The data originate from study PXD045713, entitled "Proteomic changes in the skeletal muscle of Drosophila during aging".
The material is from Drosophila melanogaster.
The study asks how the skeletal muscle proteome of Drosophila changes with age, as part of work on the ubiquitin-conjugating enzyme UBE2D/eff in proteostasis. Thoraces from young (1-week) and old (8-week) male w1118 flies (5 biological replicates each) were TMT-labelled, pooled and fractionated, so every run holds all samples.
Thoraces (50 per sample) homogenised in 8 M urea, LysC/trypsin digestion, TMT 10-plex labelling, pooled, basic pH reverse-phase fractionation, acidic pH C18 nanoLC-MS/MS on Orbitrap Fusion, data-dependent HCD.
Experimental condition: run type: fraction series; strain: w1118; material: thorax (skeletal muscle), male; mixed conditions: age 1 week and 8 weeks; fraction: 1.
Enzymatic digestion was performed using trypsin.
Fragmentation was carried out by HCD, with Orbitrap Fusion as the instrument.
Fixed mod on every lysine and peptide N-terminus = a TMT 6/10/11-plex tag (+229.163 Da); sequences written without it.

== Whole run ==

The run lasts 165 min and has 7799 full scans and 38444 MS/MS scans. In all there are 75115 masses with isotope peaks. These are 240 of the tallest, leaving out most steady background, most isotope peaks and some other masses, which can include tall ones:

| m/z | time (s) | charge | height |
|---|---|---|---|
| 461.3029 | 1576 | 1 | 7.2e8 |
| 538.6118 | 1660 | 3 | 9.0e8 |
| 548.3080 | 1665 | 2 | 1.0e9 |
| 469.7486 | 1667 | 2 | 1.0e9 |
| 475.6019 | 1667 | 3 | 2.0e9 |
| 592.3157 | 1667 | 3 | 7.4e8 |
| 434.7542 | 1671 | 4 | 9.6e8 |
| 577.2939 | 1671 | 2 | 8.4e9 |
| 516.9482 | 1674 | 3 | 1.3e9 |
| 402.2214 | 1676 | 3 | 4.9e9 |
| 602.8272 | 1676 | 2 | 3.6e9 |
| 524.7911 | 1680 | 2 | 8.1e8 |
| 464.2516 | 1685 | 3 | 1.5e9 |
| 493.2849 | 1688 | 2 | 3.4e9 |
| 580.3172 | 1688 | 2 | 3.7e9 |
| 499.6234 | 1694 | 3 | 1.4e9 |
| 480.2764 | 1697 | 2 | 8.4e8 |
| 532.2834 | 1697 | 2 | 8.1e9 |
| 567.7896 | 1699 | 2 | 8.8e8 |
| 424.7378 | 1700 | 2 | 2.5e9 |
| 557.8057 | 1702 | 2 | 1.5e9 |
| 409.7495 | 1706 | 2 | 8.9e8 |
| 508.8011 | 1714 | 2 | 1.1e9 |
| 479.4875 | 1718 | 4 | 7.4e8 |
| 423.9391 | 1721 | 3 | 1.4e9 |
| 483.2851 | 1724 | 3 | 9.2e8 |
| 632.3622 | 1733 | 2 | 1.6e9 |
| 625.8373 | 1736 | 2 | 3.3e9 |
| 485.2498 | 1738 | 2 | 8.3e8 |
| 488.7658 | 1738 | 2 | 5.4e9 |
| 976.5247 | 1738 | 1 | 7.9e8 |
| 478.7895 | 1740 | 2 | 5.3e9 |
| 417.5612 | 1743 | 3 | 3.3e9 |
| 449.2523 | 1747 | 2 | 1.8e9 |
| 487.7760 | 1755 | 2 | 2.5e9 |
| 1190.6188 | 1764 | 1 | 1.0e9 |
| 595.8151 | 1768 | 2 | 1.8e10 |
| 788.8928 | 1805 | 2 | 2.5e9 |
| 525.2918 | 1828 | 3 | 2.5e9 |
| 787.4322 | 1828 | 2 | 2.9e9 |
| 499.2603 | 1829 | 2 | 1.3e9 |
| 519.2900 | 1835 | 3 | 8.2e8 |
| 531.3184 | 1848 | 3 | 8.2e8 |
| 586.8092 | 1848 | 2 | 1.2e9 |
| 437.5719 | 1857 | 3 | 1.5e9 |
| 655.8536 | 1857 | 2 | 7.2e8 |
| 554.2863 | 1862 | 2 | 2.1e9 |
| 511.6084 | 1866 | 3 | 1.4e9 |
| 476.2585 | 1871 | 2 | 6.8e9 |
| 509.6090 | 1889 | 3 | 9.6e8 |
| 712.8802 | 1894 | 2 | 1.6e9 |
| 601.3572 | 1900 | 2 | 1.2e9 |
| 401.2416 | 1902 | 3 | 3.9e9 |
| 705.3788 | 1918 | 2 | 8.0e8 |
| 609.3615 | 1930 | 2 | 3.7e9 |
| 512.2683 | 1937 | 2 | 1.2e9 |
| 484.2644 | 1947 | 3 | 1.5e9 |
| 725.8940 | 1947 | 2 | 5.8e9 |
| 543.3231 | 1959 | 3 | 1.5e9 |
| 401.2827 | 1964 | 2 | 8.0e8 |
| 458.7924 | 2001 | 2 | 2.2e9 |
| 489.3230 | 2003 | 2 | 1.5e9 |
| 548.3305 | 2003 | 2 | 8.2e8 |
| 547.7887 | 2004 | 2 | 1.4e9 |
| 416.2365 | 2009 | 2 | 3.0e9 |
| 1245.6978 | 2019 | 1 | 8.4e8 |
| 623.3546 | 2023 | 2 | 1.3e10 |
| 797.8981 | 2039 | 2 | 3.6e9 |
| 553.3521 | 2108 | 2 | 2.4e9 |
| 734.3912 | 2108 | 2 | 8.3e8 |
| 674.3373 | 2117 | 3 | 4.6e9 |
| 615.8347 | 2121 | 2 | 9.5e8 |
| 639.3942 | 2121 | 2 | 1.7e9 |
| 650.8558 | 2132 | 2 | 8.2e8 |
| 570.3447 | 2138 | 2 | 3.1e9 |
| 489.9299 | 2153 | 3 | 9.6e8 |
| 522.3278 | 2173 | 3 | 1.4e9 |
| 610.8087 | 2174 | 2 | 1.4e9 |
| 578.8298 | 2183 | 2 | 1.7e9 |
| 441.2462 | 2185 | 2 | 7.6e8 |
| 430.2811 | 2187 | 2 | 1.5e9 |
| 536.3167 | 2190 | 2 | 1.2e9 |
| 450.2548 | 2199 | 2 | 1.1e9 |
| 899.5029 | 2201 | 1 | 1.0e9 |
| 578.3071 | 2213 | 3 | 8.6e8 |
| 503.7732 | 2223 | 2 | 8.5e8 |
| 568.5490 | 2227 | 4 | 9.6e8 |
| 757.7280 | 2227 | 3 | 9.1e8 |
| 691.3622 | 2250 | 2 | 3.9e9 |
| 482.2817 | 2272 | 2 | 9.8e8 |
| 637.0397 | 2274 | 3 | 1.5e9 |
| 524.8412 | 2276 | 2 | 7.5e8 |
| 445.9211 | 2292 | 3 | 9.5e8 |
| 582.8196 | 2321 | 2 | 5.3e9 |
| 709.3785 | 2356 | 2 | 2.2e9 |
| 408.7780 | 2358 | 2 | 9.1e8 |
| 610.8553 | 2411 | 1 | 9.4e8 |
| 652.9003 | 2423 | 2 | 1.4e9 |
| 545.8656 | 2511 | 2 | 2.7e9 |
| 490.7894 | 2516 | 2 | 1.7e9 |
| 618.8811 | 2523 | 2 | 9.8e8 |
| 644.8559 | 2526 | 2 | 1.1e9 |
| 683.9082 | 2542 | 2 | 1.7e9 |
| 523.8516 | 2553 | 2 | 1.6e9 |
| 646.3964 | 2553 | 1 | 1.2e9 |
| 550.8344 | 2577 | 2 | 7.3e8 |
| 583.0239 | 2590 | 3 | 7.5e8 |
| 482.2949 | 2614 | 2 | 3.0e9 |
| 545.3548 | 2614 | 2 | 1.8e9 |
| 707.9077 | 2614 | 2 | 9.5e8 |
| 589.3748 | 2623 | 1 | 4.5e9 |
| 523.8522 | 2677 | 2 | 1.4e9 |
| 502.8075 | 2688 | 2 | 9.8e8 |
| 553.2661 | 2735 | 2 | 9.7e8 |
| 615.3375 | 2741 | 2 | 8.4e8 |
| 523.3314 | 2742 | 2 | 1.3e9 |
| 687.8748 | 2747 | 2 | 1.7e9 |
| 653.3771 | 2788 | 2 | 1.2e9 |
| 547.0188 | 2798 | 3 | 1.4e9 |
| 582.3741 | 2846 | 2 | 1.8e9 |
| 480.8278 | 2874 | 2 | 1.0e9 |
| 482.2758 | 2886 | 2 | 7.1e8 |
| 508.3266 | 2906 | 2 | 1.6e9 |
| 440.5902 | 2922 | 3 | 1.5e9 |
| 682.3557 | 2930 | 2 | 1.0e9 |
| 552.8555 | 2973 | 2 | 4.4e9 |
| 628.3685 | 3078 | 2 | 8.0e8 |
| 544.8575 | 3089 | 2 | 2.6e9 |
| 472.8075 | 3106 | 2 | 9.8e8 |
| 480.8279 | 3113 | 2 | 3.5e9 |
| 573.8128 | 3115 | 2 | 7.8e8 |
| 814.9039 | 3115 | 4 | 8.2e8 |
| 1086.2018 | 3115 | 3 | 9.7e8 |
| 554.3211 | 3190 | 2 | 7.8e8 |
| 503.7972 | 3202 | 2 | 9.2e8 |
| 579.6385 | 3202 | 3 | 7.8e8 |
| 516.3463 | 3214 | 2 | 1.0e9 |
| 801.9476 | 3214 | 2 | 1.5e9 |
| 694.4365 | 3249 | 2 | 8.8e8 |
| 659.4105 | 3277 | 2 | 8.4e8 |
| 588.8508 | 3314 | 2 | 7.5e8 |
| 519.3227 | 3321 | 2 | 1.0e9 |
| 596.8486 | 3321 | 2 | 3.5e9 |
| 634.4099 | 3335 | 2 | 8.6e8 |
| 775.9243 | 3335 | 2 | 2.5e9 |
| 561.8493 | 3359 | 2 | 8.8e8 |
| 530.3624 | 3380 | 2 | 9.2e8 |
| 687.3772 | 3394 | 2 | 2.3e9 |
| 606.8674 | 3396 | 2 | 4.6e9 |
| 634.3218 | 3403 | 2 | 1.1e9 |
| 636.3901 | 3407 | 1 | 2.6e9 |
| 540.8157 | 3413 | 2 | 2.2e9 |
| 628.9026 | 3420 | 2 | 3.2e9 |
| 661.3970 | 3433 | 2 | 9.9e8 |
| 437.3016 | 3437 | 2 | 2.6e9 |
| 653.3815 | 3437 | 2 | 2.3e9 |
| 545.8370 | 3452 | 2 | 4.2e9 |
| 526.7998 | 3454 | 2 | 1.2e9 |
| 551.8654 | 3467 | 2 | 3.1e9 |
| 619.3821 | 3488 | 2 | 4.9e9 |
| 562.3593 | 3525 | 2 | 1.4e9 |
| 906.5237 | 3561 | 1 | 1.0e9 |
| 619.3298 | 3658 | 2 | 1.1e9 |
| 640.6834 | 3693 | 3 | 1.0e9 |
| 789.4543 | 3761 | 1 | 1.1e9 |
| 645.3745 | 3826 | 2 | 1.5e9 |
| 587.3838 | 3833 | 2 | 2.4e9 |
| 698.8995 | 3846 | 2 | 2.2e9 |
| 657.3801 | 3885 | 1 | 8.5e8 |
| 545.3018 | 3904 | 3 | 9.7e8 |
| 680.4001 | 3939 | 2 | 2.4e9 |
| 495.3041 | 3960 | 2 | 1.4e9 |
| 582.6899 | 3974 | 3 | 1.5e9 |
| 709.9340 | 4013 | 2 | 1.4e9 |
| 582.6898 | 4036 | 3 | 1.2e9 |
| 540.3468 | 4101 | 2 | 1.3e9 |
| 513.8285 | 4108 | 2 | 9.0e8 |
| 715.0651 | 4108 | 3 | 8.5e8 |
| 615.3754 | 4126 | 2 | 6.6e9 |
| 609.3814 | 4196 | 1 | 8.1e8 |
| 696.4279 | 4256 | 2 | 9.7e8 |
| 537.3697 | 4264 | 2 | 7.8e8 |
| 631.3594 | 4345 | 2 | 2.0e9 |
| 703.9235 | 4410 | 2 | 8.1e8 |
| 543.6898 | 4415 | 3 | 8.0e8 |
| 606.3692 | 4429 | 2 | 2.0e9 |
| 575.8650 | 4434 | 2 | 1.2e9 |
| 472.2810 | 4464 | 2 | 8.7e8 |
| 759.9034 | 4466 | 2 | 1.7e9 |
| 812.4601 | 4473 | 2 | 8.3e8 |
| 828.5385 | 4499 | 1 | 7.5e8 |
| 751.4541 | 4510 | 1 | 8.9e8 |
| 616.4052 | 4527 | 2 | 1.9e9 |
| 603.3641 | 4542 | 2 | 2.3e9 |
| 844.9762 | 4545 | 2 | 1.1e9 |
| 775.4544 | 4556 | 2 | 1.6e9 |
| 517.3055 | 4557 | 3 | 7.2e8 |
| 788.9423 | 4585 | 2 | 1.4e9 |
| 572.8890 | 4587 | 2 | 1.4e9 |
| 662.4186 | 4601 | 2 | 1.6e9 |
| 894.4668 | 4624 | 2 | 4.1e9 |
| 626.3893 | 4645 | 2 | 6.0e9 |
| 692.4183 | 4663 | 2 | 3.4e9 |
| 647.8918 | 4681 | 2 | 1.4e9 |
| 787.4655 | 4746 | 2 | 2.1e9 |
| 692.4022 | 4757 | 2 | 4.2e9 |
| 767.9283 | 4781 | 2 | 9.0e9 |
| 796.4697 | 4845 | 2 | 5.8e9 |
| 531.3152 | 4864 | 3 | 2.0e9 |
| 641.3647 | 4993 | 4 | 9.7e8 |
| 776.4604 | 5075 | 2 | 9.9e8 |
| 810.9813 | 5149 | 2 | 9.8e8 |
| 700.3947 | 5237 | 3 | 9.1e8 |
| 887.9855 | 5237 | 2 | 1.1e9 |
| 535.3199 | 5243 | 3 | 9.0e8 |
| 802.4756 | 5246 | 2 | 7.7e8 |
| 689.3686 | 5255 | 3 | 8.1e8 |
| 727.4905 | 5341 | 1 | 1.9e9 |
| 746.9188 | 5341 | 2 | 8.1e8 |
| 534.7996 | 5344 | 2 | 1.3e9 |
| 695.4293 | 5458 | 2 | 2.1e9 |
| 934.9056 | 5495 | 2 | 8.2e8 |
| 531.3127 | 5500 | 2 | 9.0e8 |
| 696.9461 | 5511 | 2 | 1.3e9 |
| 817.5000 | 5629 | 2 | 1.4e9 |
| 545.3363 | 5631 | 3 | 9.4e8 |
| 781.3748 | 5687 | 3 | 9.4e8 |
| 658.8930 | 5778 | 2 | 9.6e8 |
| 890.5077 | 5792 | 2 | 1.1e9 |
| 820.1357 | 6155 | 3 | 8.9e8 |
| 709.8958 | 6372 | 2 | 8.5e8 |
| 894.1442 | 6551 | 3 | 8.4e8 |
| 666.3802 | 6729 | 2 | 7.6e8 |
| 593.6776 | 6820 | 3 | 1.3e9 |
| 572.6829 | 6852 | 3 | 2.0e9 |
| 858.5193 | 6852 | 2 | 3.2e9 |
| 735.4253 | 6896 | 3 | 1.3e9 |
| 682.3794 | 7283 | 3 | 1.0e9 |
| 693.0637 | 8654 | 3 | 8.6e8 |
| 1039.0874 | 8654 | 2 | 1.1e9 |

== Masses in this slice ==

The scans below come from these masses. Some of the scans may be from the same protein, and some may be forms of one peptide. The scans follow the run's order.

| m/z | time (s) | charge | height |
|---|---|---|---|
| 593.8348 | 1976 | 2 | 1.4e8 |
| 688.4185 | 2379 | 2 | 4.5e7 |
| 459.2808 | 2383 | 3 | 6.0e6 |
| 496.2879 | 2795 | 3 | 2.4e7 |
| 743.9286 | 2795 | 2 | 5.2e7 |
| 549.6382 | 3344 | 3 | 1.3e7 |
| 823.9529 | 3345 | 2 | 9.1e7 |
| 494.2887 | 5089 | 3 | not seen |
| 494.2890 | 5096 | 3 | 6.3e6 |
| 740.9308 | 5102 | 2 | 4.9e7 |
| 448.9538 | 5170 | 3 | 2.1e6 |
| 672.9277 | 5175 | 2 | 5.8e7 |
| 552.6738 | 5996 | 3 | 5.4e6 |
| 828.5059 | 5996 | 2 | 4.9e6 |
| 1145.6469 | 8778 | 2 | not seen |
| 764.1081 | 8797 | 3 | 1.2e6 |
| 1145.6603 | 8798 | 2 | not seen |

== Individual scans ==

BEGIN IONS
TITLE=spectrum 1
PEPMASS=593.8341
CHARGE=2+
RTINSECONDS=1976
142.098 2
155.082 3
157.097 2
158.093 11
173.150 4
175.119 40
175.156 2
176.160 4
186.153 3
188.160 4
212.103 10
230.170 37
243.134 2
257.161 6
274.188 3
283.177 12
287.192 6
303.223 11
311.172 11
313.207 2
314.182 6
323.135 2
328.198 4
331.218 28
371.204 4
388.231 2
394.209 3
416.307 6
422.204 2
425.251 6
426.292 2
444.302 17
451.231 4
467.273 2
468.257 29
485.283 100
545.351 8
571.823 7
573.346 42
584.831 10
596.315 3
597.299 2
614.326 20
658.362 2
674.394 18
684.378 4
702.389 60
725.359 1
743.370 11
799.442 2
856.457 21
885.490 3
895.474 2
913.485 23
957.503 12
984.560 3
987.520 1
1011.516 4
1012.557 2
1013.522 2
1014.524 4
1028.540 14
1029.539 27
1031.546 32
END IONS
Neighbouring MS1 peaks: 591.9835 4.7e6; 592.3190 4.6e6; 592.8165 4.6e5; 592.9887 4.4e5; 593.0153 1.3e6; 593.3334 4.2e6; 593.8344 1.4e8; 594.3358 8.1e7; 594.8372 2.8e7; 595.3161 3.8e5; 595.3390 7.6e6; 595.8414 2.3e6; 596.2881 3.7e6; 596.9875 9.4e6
Proposed peptide: TIEEPGGVR
Estimated probability: 99%
Protein: Stretchin-Mlck, isoform U (Strn-Mlck, A0A0B4KG35)
Fragment matches: 155.082 -> internal-PG | 157.097 -> internal-GV | 158.093 -> y1-NH3 | 175.119 -> y1 | 212.103 -> internal-PGG | 230.170 -> tag ion | 243.134 -> internal-IE | 257.161 -> y2-NH3 | 274.188 -> y2 | 303.223 -> a1 | 311.172 -> internal-PGGV | 314.182 -> y3-NH3 | 331.218 -> b1 | 371.204 -> y4-NH3 | 388.231 -> y4 | 416.307 -> a2 | 426.292 -> b2-H2O | 444.302 -> b2 | 468.257 -> y5-NH3 | 485.283 -> y5 | 545.351 -> a3 | 573.346 -> b3 | 584.831 -> prec-H2O 2+ | 596.315 -> y6-H2O | 597.299 -> y6-NH3 | 614.326 -> y6 | 674.394 -> a4 | 684.378 -> b4-H2O | 702.389 -> b4 | 725.359 -> y7-H2O | 743.370 -> y7 | 799.442 -> b5 | 856.457 -> b6 | 885.490 -> a7 | 895.474 -> b7-H2O | 913.485 -> b7 | 984.560 -> a8 | 1012.557 -> b8

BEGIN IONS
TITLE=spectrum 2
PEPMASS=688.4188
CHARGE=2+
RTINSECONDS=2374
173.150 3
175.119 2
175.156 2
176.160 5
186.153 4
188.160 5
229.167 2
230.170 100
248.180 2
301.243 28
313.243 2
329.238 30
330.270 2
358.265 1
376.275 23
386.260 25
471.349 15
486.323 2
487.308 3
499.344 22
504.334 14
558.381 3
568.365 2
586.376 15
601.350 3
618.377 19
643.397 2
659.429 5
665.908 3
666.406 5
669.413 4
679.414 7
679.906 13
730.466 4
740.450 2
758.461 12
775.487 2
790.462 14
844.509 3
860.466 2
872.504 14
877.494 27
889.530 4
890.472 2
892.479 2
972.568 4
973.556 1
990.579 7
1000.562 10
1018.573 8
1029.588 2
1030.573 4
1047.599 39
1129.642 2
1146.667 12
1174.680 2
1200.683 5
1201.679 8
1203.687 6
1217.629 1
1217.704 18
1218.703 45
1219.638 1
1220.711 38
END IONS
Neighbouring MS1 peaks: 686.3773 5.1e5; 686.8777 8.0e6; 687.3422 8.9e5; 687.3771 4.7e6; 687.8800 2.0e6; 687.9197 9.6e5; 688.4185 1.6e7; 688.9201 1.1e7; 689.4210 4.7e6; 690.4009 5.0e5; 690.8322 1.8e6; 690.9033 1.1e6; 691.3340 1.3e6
Proposed peptide: VGLSTANQK
Estimated probability: 99%
Protein: FI07842p (CG31937-RA, B5RJP0)
Fragment matches: 230.170 -> tag ion | 301.243 -> a1 | 329.238 -> b1 | 358.265 -> a2 | 376.275 -> y1 | 386.260 -> b2 | 471.349 -> a3 | 486.323 -> y2-H2O | 487.308 -> y2-NH3 | 499.344 -> b3 | 504.334 -> y2 | 558.381 -> a4 | 568.365 -> b4-H2O | 586.376 -> b4 | 601.350 -> y3-NH3 | 618.377 -> y3 | 669.413 -> b5-H2O | 679.414 -> prec-H2O 2+ | 679.906 -> prec-NH3 2+ | 730.466 -> a6 | 740.450 -> b6-H2O | 758.461 -> b6 | 790.462 -> y5 | 844.509 -> a7 | 860.466 -> y6-NH3 | 872.504 -> b7 | 877.494 -> y6 | 972.568 -> y7-H2O | 973.556 -> y7-NH3 | 990.579 -> y7 | 1000.562 -> b8 | 1029.588 -> y8-H2O | 1030.573 -> y8-NH3 | 1047.599 -> y8

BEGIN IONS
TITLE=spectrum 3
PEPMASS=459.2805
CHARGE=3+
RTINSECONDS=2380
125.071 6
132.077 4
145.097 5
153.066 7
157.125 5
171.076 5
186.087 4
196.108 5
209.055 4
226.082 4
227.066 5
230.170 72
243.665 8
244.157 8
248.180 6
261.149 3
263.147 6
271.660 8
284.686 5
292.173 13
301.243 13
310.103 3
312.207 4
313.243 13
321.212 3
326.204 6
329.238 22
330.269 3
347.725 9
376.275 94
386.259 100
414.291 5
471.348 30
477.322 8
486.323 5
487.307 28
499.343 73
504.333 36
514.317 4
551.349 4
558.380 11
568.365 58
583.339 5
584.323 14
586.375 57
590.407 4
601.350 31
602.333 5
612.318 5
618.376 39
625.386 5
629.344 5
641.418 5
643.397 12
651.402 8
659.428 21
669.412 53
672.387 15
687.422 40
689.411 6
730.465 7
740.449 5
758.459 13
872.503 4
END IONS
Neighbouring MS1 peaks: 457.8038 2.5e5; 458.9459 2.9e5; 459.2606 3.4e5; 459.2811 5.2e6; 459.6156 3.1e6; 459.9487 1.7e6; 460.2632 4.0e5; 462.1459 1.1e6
The same neutral mass as scan 2, at another charge and at about the same time. The peaks in common include scan 2's b2, b3, b4, b6, b7, y1, y2 and y3.
Proposed peptide: VGLSTANQK
Estimated probability: 99%
Protein: FI07842p (CG31937-RA, B5RJP0)
Fragment matches: 186.087 -> internal-AN | 230.170 -> tag ion | 244.157 -> y2-NH3 2+ | 301.243 -> a1 | 329.238 -> b1 | 376.275 -> y1 | 386.259 -> b2 | 471.348 -> a3 | 486.323 -> y2-H2O | 487.307 -> y2-NH3 | 499.343 -> b3 | 504.333 -> y2 | 558.380 -> a4 | 568.365 -> b4-H2O | 586.375 -> b4 | 601.350 -> y3-NH3 | 618.376 -> y3 | 659.428 -> a5 | 669.412 -> b5-H2O | 672.387 -> y4-NH3 | 687.422 -> b5 | 689.411 -> y4 | 730.465 -> a6 | 740.449 -> b6-H2O | 758.459 -> b6 | 872.503 -> b7

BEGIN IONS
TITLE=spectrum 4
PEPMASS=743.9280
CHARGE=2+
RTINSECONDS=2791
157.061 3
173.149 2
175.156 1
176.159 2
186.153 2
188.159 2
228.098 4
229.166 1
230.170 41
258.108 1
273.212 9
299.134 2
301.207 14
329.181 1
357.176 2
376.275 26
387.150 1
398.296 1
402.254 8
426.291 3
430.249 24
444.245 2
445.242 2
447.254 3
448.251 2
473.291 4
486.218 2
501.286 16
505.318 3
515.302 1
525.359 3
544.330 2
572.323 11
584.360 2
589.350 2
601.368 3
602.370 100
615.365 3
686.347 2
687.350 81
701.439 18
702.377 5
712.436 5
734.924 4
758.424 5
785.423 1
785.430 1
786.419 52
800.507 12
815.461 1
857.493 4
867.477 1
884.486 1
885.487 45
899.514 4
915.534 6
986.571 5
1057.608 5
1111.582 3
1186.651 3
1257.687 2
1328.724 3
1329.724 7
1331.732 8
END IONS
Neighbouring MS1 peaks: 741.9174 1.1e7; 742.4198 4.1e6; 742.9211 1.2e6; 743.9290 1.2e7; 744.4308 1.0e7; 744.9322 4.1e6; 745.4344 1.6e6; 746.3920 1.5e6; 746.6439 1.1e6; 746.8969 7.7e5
Proposed peptide: AEAADVVPEK
Estimated probability: 99%
Protein: Stretchin-Mlck, isoform U (Strn-Mlck, A0A0B4KG35)
Fragment matches: 230.170 -> tag ion | 258.108 -> internal-AAD | 273.212 -> a1 | 301.207 -> b1 | 357.176 -> internal-AADV | 376.275 -> y1 | 387.150 -> internal-EAAD | 402.254 -> a2 | 430.249 -> b2 | 473.291 -> a3 | 501.286 -> b3 | 505.318 -> y2 | 544.330 -> a4 | 572.323 -> b4 | 584.360 -> y3-H2O | 602.370 -> y3 | 687.350 -> b5 | 701.439 -> y4 | 734.924 -> prec-H2O 2+ | 758.424 -> a6 | 786.419 -> b6 | 800.507 -> y5 | 857.493 -> a7 | 867.477 -> b7-H2O | 885.487 -> b7 | 915.534 -> y6 | 986.571 -> y7 | 1057.608 -> y8 | 1111.582 -> b9 | 1186.651 -> y9

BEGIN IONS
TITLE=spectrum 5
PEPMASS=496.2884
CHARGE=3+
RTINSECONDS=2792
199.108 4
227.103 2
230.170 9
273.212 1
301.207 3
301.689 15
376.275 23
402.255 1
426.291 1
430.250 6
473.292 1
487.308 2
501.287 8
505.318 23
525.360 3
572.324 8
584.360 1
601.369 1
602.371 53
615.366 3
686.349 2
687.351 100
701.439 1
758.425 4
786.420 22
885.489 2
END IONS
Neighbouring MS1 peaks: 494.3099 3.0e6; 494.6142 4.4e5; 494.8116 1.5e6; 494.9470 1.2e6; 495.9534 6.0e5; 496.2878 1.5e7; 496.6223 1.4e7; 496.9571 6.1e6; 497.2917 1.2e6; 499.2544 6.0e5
The same neutral mass as scan 4, at another charge and at about the same time. Shared peaks include that scan's b4, b5, b6, b7, y1, y2, y3 and y4.
Proposed peptide: AEAADVVPEK
Estimated probability: 99%
Protein: Stretchin-Mlck, isoform U (Strn-Mlck, A0A0B4KG35)
Fragment matches: 199.108 -> internal-PE-CO | 227.103 -> internal-PE | 230.170 -> tag ion | 273.212 -> a1 | 301.207 -> b1 | 301.689 -> y3 2+ | 376.275 -> y1 | 402.255 -> a2 | 430.250 -> b2 | 473.292 -> a3 | 487.308 -> y2-H2O | 501.287 -> b3 | 505.318 -> y2 | 572.324 -> b4 | 584.360 -> y3-H2O | 602.371 -> y3 | 687.351 -> b5 | 701.439 -> y4 | 758.425 -> a6 | 786.420 -> b6 | 885.489 -> b7

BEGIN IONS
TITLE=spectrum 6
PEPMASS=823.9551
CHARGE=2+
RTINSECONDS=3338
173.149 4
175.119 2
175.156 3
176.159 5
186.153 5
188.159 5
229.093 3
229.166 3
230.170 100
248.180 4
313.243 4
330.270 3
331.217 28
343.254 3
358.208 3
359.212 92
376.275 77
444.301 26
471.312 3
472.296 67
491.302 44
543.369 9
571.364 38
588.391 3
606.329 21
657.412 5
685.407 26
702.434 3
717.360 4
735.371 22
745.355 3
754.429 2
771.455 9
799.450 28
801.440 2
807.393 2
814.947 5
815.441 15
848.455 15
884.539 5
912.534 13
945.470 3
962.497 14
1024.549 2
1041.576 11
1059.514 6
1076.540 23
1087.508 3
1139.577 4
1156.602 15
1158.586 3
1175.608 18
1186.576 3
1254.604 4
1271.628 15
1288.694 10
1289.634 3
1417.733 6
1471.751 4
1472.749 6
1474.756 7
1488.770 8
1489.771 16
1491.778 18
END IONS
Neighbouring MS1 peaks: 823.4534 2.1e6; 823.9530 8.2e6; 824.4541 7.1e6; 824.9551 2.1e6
Proposed peptide: EIVNNLEDDK
Estimated probability: 99%
Protein: Stretchin-Mlck, isoform U (Strn-Mlck, A0A0B4KG35)
Fragment matches: 229.093 -> internal-NN | 230.170 -> tag ion | 331.217 -> a1 | 359.212 -> b1 | 376.275 -> y1 | 444.301 -> a2 | 472.296 -> b2 | 491.302 -> y2 | 543.369 -> a3 | 571.364 -> b3 | 606.329 -> y3 | 657.412 -> a4 | 685.407 -> b4 | 717.360 -> y4-H2O | 735.371 -> y4 | 771.455 -> a5 | 799.450 -> b5 | 814.947 -> prec-H2O 2+ | 815.441 -> prec-NH3 2+ | 848.455 -> y5 | 884.539 -> a6 | 912.534 -> b6 | 945.470 -> y6-NH3 | 962.497 -> y6 | 1024.549 -> b7-NH3 | 1041.576 -> b7 | 1059.514 -> y7-NH3 | 1076.540 -> y7 | 1139.577 -> b8-NH3 | 1156.602 -> b8 | 1158.586 -> y8-NH3 | 1175.608 -> y8 | 1254.604 -> b9-NH3 | 1271.628 -> b9 | 1288.694 -> y9

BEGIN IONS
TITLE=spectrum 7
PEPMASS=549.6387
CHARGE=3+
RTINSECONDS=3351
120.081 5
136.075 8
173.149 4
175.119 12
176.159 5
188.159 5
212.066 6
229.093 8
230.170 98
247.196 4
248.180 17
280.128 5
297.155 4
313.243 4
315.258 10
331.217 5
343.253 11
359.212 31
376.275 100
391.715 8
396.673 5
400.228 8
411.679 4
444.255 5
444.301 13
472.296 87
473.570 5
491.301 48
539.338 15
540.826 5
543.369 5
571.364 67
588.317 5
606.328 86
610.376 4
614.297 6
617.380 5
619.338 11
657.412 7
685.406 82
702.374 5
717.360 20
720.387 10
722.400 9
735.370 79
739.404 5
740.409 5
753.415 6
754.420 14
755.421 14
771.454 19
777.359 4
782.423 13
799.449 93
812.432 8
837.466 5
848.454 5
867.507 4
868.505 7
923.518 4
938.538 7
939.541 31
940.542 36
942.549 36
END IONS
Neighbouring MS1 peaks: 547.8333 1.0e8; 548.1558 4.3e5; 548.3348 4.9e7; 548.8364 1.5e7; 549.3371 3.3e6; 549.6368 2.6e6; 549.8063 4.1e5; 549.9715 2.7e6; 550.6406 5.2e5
Same neutral mass as scan 6, in a different charge state and at about the same time. The peaks in common include scan 6's b3, b4, b5, y1, y2, y3, y4 and y5.
Proposed peptide: EIVNNLEDDK
Estimated probability: 99%
Protein: Stretchin-Mlck, isoform U (Strn-Mlck, A0A0B4KG35)
Fragment matches: 229.093 -> internal-NN | 230.170 -> tag ion | 331.217 -> a1 | 359.212 -> b1 | 376.275 -> y1 | 444.301 -> a2 | 472.296 -> b2 | 491.301 -> y2 | 543.369 -> a3 | 571.364 -> b3 | 588.317 -> y3-H2O | 606.328 -> y3 | 657.412 -> a4 | 685.406 -> b4 | 717.360 -> y4-H2O | 735.370 -> y4 | 771.454 -> a5 | 782.423 -> b5-NH3 | 799.449 -> b5 | 848.454 -> y5

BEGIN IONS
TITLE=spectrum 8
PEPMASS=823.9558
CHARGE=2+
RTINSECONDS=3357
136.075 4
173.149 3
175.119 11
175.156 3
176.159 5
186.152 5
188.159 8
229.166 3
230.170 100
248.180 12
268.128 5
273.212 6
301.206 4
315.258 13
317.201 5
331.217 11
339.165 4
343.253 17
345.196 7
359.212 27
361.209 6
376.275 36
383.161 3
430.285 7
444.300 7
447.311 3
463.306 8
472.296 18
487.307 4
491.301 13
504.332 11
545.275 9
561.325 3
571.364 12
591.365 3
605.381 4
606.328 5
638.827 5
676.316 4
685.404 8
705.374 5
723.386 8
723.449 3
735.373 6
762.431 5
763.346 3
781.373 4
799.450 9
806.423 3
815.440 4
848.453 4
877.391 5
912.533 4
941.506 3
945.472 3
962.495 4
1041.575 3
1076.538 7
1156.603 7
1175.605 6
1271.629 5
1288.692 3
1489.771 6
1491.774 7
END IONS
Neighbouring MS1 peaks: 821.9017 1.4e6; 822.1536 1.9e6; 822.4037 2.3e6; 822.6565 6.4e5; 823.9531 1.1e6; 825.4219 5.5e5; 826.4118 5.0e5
Same precursor as scan 6 and at about the same time. The peaks in common include that scan's y2, y3, y4, y5, y6, y7, y8 and y9.
Proposed peptide: EIVNNLEDDK
Estimated probability: 99%
Protein: Stretchin-Mlck, isoform U (Strn-Mlck, A0A0B4KG35)
Fragment matches: 230.170 -> tag ion | 331.217 -> a1 | 359.212 -> b1 | 376.275 -> y1 | 444.300 -> a2 | 472.296 -> b2 | 491.301 -> y2 | 571.364 -> b3 | 606.328 -> y3 | 685.404 -> b4 | 735.373 -> y4 | 799.450 -> b5 | 815.440 -> prec-NH3 2+ | 848.453 -> y5 | 912.533 -> b6 | 945.472 -> y6-NH3 | 962.495 -> y6 | 1041.575 -> b7 | 1076.538 -> y7 | 1156.603 -> b8 | 1175.605 -> y8 | 1271.629 -> b9 | 1288.692 -> y9

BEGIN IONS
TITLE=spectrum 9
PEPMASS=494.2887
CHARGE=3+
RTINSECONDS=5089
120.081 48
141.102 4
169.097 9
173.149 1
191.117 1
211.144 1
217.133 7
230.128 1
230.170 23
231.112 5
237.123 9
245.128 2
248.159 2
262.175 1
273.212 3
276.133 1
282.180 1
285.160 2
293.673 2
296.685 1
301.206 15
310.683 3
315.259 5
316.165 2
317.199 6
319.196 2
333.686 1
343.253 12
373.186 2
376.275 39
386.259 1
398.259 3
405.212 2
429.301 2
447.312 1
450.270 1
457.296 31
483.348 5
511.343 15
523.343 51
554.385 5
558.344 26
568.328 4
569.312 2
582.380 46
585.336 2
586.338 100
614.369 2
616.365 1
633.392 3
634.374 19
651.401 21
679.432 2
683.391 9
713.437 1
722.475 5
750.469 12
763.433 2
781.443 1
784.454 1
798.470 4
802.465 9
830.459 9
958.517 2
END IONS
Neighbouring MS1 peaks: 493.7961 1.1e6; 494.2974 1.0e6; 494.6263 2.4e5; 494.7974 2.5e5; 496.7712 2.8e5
Proposed peptide: INEPFQFK
Estimated probability: 99%
Protein: Stretchin-Mlck, isoform U (Strn-Mlck, A0A0B4KG35)
Fragment matches: 120.081 -> imm. F | 217.133 -> internal-PF-CO | 230.170 -> tag ion | 245.128 -> internal-PF | 262.175 -> y2 2+ | 276.133 -> internal-FQ | 315.259 -> a1 | 343.253 -> b1 | 373.186 -> internal-PFQ | 376.275 -> y1 | 429.301 -> a2 | 457.296 -> b2 | 523.343 -> y2 | 558.344 -> a3 | 568.328 -> b3-H2O | 569.312 -> b3-NH3 | 586.338 -> b3 | 633.392 -> y3-H2O | 634.374 -> y3-NH3 | 651.401 -> y3 | 683.391 -> b4 | 781.443 -> y4-NH3 | 798.470 -> y4 | 802.465 -> a5 | 830.459 -> b5 | 958.517 -> b6

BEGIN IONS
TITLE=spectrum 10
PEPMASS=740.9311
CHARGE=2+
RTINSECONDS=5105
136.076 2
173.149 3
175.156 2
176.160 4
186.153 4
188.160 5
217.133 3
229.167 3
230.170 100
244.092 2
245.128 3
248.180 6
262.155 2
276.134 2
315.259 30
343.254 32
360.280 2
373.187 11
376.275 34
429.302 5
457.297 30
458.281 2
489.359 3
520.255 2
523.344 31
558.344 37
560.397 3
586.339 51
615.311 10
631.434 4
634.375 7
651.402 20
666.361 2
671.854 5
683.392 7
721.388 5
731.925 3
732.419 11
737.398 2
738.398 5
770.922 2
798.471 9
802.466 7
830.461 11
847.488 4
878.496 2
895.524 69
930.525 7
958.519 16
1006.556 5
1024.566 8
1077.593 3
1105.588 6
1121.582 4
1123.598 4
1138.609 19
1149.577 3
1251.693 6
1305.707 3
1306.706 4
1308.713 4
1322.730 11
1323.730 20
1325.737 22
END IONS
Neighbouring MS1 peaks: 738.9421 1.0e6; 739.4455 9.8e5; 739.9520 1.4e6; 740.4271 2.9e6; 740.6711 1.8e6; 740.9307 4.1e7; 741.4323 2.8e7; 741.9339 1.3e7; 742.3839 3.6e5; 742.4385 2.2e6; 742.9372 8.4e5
The same neutral mass as scan 9, at another charge and at about the same time. Recurring here: that scan's b3, b4, b5, b6, y1, y2, y3 and y4.
Proposed peptide: INEPFQFK
Estimated probability: 99%
Protein: Stretchin-Mlck, isoform U (Strn-Mlck, A0A0B4KG35)
Fragment matches: 217.133 -> internal-PF-CO | 230.170 -> tag ion | 244.092 -> internal-NE | 245.128 -> internal-PF | 276.134 -> internal-FQ | 315.259 -> a1 | 343.254 -> b1 | 373.187 -> internal-PFQ | 376.275 -> y1 | 429.302 -> a2 | 457.297 -> b2 | 520.255 -> internal-PFQF | 523.344 -> y2 | 558.344 -> a3 | 586.339 -> b3 | 634.375 -> y3-NH3 | 651.402 -> y3 | 666.361 -> b4-NH3 | 683.392 -> b4 | 731.925 -> prec-H2O 2+ | 732.419 -> prec-NH3 2+ | 798.471 -> y4 | 802.466 -> a5 | 830.461 -> b5 | 878.496 -> y5-NH3 | 895.524 -> y5 | 930.525 -> a6 | 958.519 -> b6 | 1006.556 -> y6-H2O | 1024.566 -> y6 | 1077.593 -> a7 | 1105.588 -> b7 | 1121.582 -> y7-NH3 | 1138.609 -> y7

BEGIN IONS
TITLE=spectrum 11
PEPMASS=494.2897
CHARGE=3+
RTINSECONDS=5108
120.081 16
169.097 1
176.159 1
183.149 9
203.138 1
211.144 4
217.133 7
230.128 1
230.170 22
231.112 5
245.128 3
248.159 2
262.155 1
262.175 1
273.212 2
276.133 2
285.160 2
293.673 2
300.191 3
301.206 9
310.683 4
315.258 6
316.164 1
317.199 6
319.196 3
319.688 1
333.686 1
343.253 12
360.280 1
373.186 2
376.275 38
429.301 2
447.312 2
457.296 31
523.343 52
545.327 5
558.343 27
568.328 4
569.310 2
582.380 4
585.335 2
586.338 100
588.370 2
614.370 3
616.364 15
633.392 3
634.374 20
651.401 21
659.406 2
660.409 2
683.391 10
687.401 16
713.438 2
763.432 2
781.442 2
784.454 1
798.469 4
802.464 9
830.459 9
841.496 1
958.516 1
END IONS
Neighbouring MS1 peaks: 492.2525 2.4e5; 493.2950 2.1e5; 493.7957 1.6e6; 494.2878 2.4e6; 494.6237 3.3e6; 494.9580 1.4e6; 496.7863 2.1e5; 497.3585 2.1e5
The same neutral mass as scan 10, in a different charge state and at about the same time. The peaks in common include scan 10's b3, b4, b5, b6, y1, y2, y3 and y4.
Proposed peptide: INEPFQFK
Estimated probability: 99%
Protein: Stretchin-Mlck, isoform U (Strn-Mlck, A0A0B4KG35)
Fragment matches: 120.081 -> imm. F | 217.133 -> internal-PF-CO | 230.170 -> tag ion | 245.128 -> internal-PF | 262.175 -> y2 2+ | 276.133 -> internal-FQ | 315.258 -> a1 | 343.253 -> b1 | 373.186 -> internal-PFQ | 376.275 -> y1 | 429.301 -> a2 | 457.296 -> b2 | 523.343 -> y2 | 558.343 -> a3 | 568.328 -> b3-H2O | 569.310 -> b3-NH3 | 586.338 -> b3 | 633.392 -> y3-H2O | 634.374 -> y3-NH3 | 651.401 -> y3 | 683.391 -> b4 | 781.442 -> y4-NH3 | 798.469 -> y4 | 802.464 -> a5 | 830.459 -> b5 | 958.516 -> b6

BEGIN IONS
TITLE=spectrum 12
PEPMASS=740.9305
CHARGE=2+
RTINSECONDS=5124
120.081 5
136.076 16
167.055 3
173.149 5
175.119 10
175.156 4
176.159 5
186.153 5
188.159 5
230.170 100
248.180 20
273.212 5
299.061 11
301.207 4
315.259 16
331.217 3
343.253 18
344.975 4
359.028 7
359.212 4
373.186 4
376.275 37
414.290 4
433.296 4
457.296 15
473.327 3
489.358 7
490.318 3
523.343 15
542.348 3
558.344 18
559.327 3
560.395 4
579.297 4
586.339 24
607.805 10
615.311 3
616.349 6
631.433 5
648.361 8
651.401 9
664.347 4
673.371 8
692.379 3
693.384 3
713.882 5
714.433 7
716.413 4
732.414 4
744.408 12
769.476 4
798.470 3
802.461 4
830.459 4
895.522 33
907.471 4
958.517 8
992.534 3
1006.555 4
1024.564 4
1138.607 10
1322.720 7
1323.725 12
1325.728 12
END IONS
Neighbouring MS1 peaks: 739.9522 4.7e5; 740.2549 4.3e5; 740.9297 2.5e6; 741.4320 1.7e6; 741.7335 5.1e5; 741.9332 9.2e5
Same neutral mass as scan 11, at another charge and at about the same time. Recurring here: that scan's b2, b3, b5, b6, y1, y2, y3 and y4.
Proposed peptide: INEPFQFK
Estimated probability: 99%
Protein: Stretchin-Mlck, isoform U (Strn-Mlck, A0A0B4KG35)
Fragment matches: 120.081 -> imm. F | 230.170 -> tag ion | 315.259 -> a1 | 343.253 -> b1 | 373.186 -> internal-PFQ | 376.275 -> y1 | 457.296 -> b2 | 523.343 -> y2 | 558.344 -> a3 | 586.339 -> b3 | 651.401 -> y3 | 732.414 -> prec-NH3 2+ | 798.470 -> y4 | 802.461 -> a5 | 830.459 -> b5 | 895.522 -> y5 | 958.517 -> b6 | 1006.555 -> y6-H2O | 1024.564 -> y6 | 1138.607 -> y7

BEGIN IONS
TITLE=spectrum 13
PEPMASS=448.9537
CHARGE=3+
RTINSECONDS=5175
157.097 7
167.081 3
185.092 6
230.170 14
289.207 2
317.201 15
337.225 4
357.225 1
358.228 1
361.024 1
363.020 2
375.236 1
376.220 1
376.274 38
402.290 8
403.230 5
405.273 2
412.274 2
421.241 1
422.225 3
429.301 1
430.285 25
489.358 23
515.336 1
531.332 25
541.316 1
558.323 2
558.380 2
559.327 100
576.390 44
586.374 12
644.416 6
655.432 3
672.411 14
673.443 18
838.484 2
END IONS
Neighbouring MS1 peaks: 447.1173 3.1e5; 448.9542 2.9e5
Proposed peptide: SLEIPSIK
Estimated probability: 99%
Protein: Stretchin-Mlck, isoform U (Strn-Mlck, A0A0B4KG35)
Fragment matches: 157.097 -> internal-PS-CO | 167.081 -> internal-PS-H2O | 185.092 -> internal-PS | 230.170 -> tag ion | 289.207 -> a1 | 317.201 -> b1 | 337.225 -> y4 2+ | 376.274 -> y1 | 402.290 -> a2 | 412.274 -> b2-H2O | 430.285 -> b2 | 489.358 -> y2 | 531.332 -> a3 | 541.316 -> b3-H2O | 558.380 -> y3-H2O | 559.327 -> b3 | 576.390 -> y3 | 644.416 -> a4 | 655.432 -> y4-H2O | 672.411 -> b4 | 673.443 -> y4 | 838.484 -> b6-H2O

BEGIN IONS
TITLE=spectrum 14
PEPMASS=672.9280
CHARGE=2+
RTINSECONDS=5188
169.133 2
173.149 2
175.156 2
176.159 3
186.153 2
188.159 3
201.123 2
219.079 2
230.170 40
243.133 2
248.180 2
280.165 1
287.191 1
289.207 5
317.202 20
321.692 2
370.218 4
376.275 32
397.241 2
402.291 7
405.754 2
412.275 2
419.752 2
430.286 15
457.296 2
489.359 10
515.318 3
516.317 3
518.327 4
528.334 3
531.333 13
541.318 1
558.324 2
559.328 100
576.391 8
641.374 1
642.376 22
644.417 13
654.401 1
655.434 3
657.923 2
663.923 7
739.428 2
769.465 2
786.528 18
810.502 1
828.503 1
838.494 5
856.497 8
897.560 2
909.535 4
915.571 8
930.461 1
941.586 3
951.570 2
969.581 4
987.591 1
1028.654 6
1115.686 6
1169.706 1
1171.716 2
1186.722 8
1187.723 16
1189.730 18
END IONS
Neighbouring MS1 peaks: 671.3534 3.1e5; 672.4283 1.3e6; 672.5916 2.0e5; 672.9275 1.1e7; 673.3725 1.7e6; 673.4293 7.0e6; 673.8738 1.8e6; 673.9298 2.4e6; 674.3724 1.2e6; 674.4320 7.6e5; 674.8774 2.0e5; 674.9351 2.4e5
Same neutral mass as scan 13, in a different charge state and at about the same time. The peaks in common include that scan's b1, b2, b3, y1, y2 and y3.
Proposed peptide: SLEIPSIK
Estimated probability: 99%
Protein: Stretchin-Mlck, isoform U (Strn-Mlck, A0A0B4KG35)
Fragment matches: 201.123 -> internal-SI | 230.170 -> tag ion | 243.133 -> internal-LE | 289.207 -> a1 | 317.202 -> b1 | 376.275 -> y1 | 402.291 -> a2 | 412.275 -> b2-H2O | 430.286 -> b2 | 489.359 -> y2 | 531.333 -> a3 | 541.318 -> b3-H2O | 559.328 -> b3 | 576.391 -> y3 | 654.401 -> b4-H2O | 655.434 -> y4-H2O | 663.923 -> prec-H2O 2+ | 769.465 -> b5 | 786.528 -> y5 | 828.503 -> a6 | 838.494 -> b6-H2O | 856.497 -> b6 | 897.560 -> y6-H2O | 915.571 -> y6 | 941.586 -> a7 | 951.570 -> b7-H2O | 969.581 -> b7 | 1028.654 -> y7

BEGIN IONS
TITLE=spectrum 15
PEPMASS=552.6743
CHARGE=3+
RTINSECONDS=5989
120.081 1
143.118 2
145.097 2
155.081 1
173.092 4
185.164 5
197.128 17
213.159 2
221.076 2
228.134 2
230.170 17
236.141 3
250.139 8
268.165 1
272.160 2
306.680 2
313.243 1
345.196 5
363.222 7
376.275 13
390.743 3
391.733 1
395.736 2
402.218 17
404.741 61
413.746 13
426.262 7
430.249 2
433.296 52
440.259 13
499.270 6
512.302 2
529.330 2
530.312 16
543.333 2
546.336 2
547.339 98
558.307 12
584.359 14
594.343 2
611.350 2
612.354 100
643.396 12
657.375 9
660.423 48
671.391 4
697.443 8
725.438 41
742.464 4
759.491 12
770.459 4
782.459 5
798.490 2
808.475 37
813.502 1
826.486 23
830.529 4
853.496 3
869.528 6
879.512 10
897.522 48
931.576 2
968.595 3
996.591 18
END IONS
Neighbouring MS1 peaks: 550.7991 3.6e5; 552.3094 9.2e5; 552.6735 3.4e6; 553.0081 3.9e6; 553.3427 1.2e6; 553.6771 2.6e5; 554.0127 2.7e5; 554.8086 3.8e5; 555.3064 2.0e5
Proposed peptide: DGPLLTAVINGK
Estimated probability: 99%
Protein: Stretchin-Mlck, isoform U (Strn-Mlck, A0A0B4KG35)
Fragment matches: 145.097 -> internal-TA-CO | 155.081 -> internal-GP | 173.092 -> internal-TA | 185.164 -> internal-VI-CO | 213.159 -> internal-VI | 228.134 -> internal-IN | 230.170 -> tag ion | 268.165 -> internal-GPL | 272.160 -> internal-TAV | 345.196 -> b1 | 376.275 -> y1 | 402.218 -> b2 | 433.296 -> y2 | 499.270 -> b3 | 529.330 -> y3-H2O | 530.312 -> y3-NH3 | 547.339 -> y3 | 584.359 -> a4 | 594.343 -> b4-H2O | 612.354 -> b4 | 643.396 -> y4-NH3 | 660.423 -> y4 | 697.443 -> a5 | 725.438 -> b5 | 742.464 -> y5-NH3 | 759.491 -> y5 | 798.490 -> a6 | 808.475 -> b6-H2O | 813.502 -> y6-NH3 | 826.486 -> b6 | 830.529 -> y6 | 869.528 -> a7 | 879.512 -> b7-H2O | 897.522 -> b7 | 931.576 -> y7 | 968.595 -> a8 | 996.591 -> b8

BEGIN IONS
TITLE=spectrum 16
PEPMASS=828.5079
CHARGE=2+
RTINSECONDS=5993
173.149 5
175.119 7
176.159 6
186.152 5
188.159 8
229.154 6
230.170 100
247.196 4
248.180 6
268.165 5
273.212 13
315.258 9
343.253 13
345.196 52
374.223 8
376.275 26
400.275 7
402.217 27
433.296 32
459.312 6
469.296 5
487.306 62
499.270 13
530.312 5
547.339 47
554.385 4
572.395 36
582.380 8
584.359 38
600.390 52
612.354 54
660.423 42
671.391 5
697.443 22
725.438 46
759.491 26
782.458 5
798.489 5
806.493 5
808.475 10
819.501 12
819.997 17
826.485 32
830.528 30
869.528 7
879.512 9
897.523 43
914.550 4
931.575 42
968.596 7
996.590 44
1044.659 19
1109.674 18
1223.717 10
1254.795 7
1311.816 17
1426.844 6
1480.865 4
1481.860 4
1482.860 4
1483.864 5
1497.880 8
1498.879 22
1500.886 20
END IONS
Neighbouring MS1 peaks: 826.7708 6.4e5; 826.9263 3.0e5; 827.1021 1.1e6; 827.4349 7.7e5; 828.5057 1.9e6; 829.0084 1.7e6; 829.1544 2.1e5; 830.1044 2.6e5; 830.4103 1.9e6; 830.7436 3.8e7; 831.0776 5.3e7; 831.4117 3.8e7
The same neutral mass as scan 15, at another charge and at about the same time. Recurring here: that scan's b8, y1, y2, y3, y4, y5, y6 and y7.
Proposed peptide: DGPLLTAVINGK
Estimated probability: 99%
Protein: Stretchin-Mlck, isoform U (Strn-Mlck, A0A0B4KG35)
Fragment matches: 230.170 -> tag ion | 268.165 -> internal-GPL | 345.196 -> b1 | 374.223 -> a2 | 376.275 -> y1 | 402.217 -> b2 | 433.296 -> y2 | 499.270 -> b3 | 530.312 -> y3-NH3 | 547.339 -> y3 | 584.359 -> a4 | 612.354 -> b4 | 660.423 -> y4 | 697.443 -> a5 | 725.438 -> b5 | 759.491 -> y5 | 798.489 -> a6 | 808.475 -> b6-H2O | 819.501 -> prec-H2O 2+ | 819.997 -> prec-NH3 2+ | 826.485 -> b6 | 830.528 -> y6 | 869.528 -> a7 | 879.512 -> b7-H2O | 897.523 -> b7 | 914.550 -> y7-NH3 | 931.575 -> y7 | 968.596 -> a8 | 996.590 -> b8 | 1044.659 -> y8 | 1109.674 -> b9 | 1223.717 -> b10 | 1254.795 -> y10 | 1311.816 -> y11

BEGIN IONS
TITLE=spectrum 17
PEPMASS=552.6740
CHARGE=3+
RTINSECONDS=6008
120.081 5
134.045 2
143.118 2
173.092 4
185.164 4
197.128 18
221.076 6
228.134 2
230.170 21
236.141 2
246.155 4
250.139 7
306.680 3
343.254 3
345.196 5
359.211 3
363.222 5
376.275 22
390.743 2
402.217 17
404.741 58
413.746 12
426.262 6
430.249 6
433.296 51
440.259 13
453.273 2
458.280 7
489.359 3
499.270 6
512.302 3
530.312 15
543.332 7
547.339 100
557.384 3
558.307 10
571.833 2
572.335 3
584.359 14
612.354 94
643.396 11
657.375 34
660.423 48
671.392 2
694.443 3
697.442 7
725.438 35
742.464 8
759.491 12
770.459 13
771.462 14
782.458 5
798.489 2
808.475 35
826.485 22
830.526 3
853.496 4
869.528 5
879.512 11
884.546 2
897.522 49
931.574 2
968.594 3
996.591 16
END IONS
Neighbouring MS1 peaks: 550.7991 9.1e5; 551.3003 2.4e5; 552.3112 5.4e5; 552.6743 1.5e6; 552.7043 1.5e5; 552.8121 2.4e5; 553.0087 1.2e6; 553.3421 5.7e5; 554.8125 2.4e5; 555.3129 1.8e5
Same precursor as scan 15 and at about the same time. The peaks in common include that scan's b8, y1, y2, y3, y4, y5, y6 and y7.
Proposed peptide: DGPLLTAVINGK
Estimated probability: 99%
Protein: Stretchin-Mlck, isoform U (Strn-Mlck, A0A0B4KG35)
Fragment matches: 173.092 -> internal-TA | 228.134 -> internal-IN | 230.170 -> tag ion | 345.196 -> b1 | 376.275 -> y1 | 402.217 -> b2 | 433.296 -> y2 | 499.270 -> b3 | 530.312 -> y3-NH3 | 547.339 -> y3 | 584.359 -> a4 | 612.354 -> b4 | 643.396 -> y4-NH3 | 660.423 -> y4 | 697.442 -> a5 | 725.438 -> b5 | 742.464 -> y5-NH3 | 759.491 -> y5 | 798.489 -> a6 | 808.475 -> b6-H2O | 826.485 -> b6 | 830.526 -> y6 | 869.528 -> a7 | 879.512 -> b7-H2O | 897.522 -> b7 | 931.574 -> y7 | 968.594 -> a8 | 996.591 -> b8

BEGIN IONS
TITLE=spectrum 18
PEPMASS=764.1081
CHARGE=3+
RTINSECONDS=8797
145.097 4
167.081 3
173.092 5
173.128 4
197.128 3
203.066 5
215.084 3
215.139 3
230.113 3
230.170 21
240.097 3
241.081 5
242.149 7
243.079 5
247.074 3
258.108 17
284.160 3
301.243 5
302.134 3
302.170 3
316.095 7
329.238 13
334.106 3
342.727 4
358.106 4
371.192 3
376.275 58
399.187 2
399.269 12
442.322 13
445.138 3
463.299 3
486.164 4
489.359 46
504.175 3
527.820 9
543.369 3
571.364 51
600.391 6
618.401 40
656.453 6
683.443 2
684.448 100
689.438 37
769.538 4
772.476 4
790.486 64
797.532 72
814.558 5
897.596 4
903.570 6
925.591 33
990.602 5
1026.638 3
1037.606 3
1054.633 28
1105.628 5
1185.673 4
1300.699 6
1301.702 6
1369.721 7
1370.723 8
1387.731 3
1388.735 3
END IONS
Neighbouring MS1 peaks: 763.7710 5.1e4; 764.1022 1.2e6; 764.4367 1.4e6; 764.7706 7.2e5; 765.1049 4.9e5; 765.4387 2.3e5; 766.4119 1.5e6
Proposed peptide: VIELLQEMDSITAELK
Estimated probability: 90%
Protein: Stretchin-Mlck, isoform U (Strn-Mlck, A0A0B4KG35)
Fragment matches: 145.097 -> internal-TA-CO | 173.092 -> internal-TA | 197.128 -> internal-IT-H2O | 203.066 -> internal-DS | 215.139 -> internal-IT | 230.113 -> internal-QE-CO | 230.170 -> tag ion | 240.097 -> internal-QE-H2O | 242.149 -> internal-LQ | 247.074 -> internal-MD | 258.108 -> internal-QE | 284.160 -> internal-SIT-H2O | 301.243 -> a1 | 302.134 -> internal-TAE | 302.170 -> internal-SIT | 316.095 -> internal-MDS-H2O | 329.238 -> b1 | 334.106 -> internal-MDS | 371.192 -> internal-LQE | 376.275 -> y1 | 442.322 -> b2 | 489.359 -> y2 | 504.175 -> internal-QEMD | 543.369 -> a3 | 571.364 -> b3 | 600.391 -> y3-H2O | 618.401 -> y3 | 656.453 -> a4 | 684.448 -> b4 | 689.438 -> y4 | 769.538 -> a5 | 772.476 -> y5-H2O | 790.486 -> y5 | 797.532 -> b5 | 897.596 -> a6 | 903.570 -> y6 | 925.591 -> b6 | 990.602 -> y7 | 1026.638 -> a7 | 1037.606 -> b7-NH3 | 1054.633 -> b7 | 1105.628 -> y8 | 1185.673 -> b8 | 1300.699 -> b9 | 1301.702 -> b9 13C | 1369.721 -> b10-H2O | 1370.723 -> b10-H2O 13C | 1387.731 -> b10 | 1388.735 -> b10 13C

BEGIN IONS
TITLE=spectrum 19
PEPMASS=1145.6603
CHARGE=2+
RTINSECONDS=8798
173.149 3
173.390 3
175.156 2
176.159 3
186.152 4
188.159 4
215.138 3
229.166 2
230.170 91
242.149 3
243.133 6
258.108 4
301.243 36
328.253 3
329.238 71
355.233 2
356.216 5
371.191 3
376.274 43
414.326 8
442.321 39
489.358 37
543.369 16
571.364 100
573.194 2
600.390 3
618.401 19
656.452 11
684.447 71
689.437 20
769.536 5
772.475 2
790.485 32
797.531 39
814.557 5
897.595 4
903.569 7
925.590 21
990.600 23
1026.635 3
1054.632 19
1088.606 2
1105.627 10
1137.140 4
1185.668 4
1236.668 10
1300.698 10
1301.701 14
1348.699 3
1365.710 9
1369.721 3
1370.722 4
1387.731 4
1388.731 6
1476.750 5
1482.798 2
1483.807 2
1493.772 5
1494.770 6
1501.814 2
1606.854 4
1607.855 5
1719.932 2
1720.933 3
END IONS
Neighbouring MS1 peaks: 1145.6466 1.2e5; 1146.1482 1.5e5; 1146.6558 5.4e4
The same neutral mass as scan 18, at another charge and at about the same time. Shared peaks include that scan's y1, y2, y3, y4, y5, y6, y7 and y8.
Proposed peptide: VIELLQEMDSITAELK
Estimated probability: 90%
Protein: Stretchin-Mlck, isoform U (Strn-Mlck, A0A0B4KG35)
Fragment matches: 215.138 -> internal-IT | 230.170 -> tag ion | 242.149 -> internal-LQ | 243.133 -> internal-IE | 258.108 -> internal-QE | 301.243 -> a1 | 329.238 -> b1 | 355.233 -> internal-LLQ | 356.216 -> internal-IEL | 371.191 -> internal-LQE | 376.274 -> y1 | 414.326 -> a2 | 442.321 -> b2 | 489.358 -> y2 | 543.369 -> a3 | 571.364 -> b3 | 600.390 -> y3-H2O | 618.401 -> y3 | 656.452 -> a4 | 684.447 -> b4 | 689.437 -> y4 | 769.536 -> a5 | 772.475 -> y5-H2O | 790.485 -> y5 | 797.531 -> b5 | 897.595 -> a6 | 903.569 -> y6 | 925.590 -> b6 | 990.600 -> y7 | 1026.635 -> a7 | 1054.632 -> b7 | 1088.606 -> y8-NH3 | 1105.627 -> y8 | 1137.140 -> prec-NH3 2+ | 1185.668 -> b8 | 1236.668 -> y9 | 1300.698 -> b9 | 1301.701 -> b9 13C | 1365.710 -> y10 | 1369.721 -> b10-H2O | 1370.722 -> b10-H2O 13C | 1387.731 -> b10 | 1388.731 -> b10 13C | 1476.750 -> y11-NH3 | 1482.798 -> b11-H2O | 1483.807 -> b11-H2O 13C | 1493.772 -> y11 | 1494.770 -> y11 13C | 1606.854 -> y12 | 1607.855 -> y12 13C | 1719.932 -> y13 | 1720.933 -> y13 13C

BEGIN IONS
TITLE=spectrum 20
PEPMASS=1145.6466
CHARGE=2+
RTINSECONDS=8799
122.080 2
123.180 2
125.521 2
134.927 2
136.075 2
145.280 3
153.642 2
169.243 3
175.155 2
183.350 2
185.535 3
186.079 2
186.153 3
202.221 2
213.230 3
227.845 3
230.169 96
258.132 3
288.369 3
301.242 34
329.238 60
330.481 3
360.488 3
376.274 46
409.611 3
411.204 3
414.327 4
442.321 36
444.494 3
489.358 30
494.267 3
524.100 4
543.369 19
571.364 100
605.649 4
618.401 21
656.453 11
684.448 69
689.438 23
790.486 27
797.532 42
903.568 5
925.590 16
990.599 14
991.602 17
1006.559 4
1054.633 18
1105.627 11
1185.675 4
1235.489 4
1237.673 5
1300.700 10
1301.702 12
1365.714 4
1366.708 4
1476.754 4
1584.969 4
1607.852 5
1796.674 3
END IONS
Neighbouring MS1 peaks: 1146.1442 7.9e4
Same neutral mass as scan 18, in a different charge state and at about the same time. Recurring here: scan 18's y1, y2, y3, y4, y5, y6, y7 and y8.
Proposed peptide: VIELLQEMDSITAELK
Estimated probability: 99%
Protein: Stretchin-Mlck, isoform U (Strn-Mlck, A0A0B4KG35)
Fragment matches: 230.169 -> tag ion | 301.242 -> a1 | 329.238 -> b1 | 376.274 -> y1 | 414.327 -> a2 | 442.321 -> b2 | 489.358 -> y2 | 543.369 -> a3 | 571.364 -> b3 | 618.401 -> y3 | 656.453 -> a4 | 684.448 -> b4 | 689.438 -> y4 | 790.486 -> y5 | 797.532 -> b5 | 903.568 -> y6 | 925.590 -> b6 | 990.599 -> y7 | 991.602 -> y7 13C | 1054.633 -> b7 | 1105.627 -> y8 | 1185.675 -> b8 | 1300.700 -> b9 | 1301.702 -> b9 13C | 1365.714 -> y10 | 1366.708 -> y10 13C | 1476.754 -> y11-NH3

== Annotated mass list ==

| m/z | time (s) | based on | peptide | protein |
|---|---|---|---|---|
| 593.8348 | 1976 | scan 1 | TIEEPGGVR | Strn-Mlck |
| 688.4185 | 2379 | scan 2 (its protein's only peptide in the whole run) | VGLSTANQK | FI07842p (B5RJP0) (rests on one peptide) |
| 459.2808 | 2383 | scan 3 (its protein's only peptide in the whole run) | VGLSTANQK | FI07842p (B5RJP0) (rests on one peptide) |
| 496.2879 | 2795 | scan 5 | AEAADVVPEK | Strn-Mlck |
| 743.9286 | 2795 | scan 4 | AEAADVVPEK | Strn-Mlck |
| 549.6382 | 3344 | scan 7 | EIVNNLEDDK | Strn-Mlck |
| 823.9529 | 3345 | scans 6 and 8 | EIVNNLEDDK | Strn-Mlck |
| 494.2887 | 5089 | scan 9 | INEPFQFK | Strn-Mlck |
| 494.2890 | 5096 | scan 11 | INEPFQFK | Strn-Mlck |
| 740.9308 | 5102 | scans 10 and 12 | INEPFQFK | Strn-Mlck |
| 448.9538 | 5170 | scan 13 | SLEIPSIK | Strn-Mlck |
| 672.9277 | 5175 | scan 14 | SLEIPSIK | Strn-Mlck |
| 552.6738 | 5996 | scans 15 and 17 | DGPLLTAVINGK | Strn-Mlck |
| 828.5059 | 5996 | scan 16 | DGPLLTAVINGK | Strn-Mlck |
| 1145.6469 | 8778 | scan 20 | VIELLQEMDSITAELK | Strn-Mlck |
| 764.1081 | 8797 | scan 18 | VIELLQEMDSITAELK | Strn-Mlck |
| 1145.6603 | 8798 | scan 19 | VIELLQEMDSITAELK | Strn-Mlck |

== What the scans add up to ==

- Scans 1, 4, 5, 6, 7, 8, 9, 10, 11, 12, 13, 14, 15, 16, 17, 18, 19 and 20: 7 peptides of Stretchin-Mlck, isoform U (Strn-Mlck, A0A0B4KG35). These scans cover residues 550-557, 2129-2144, 3288-3297, 3454-3465, 5184-5193, 5682-5690 and 6645-6652 of its 8255 residues.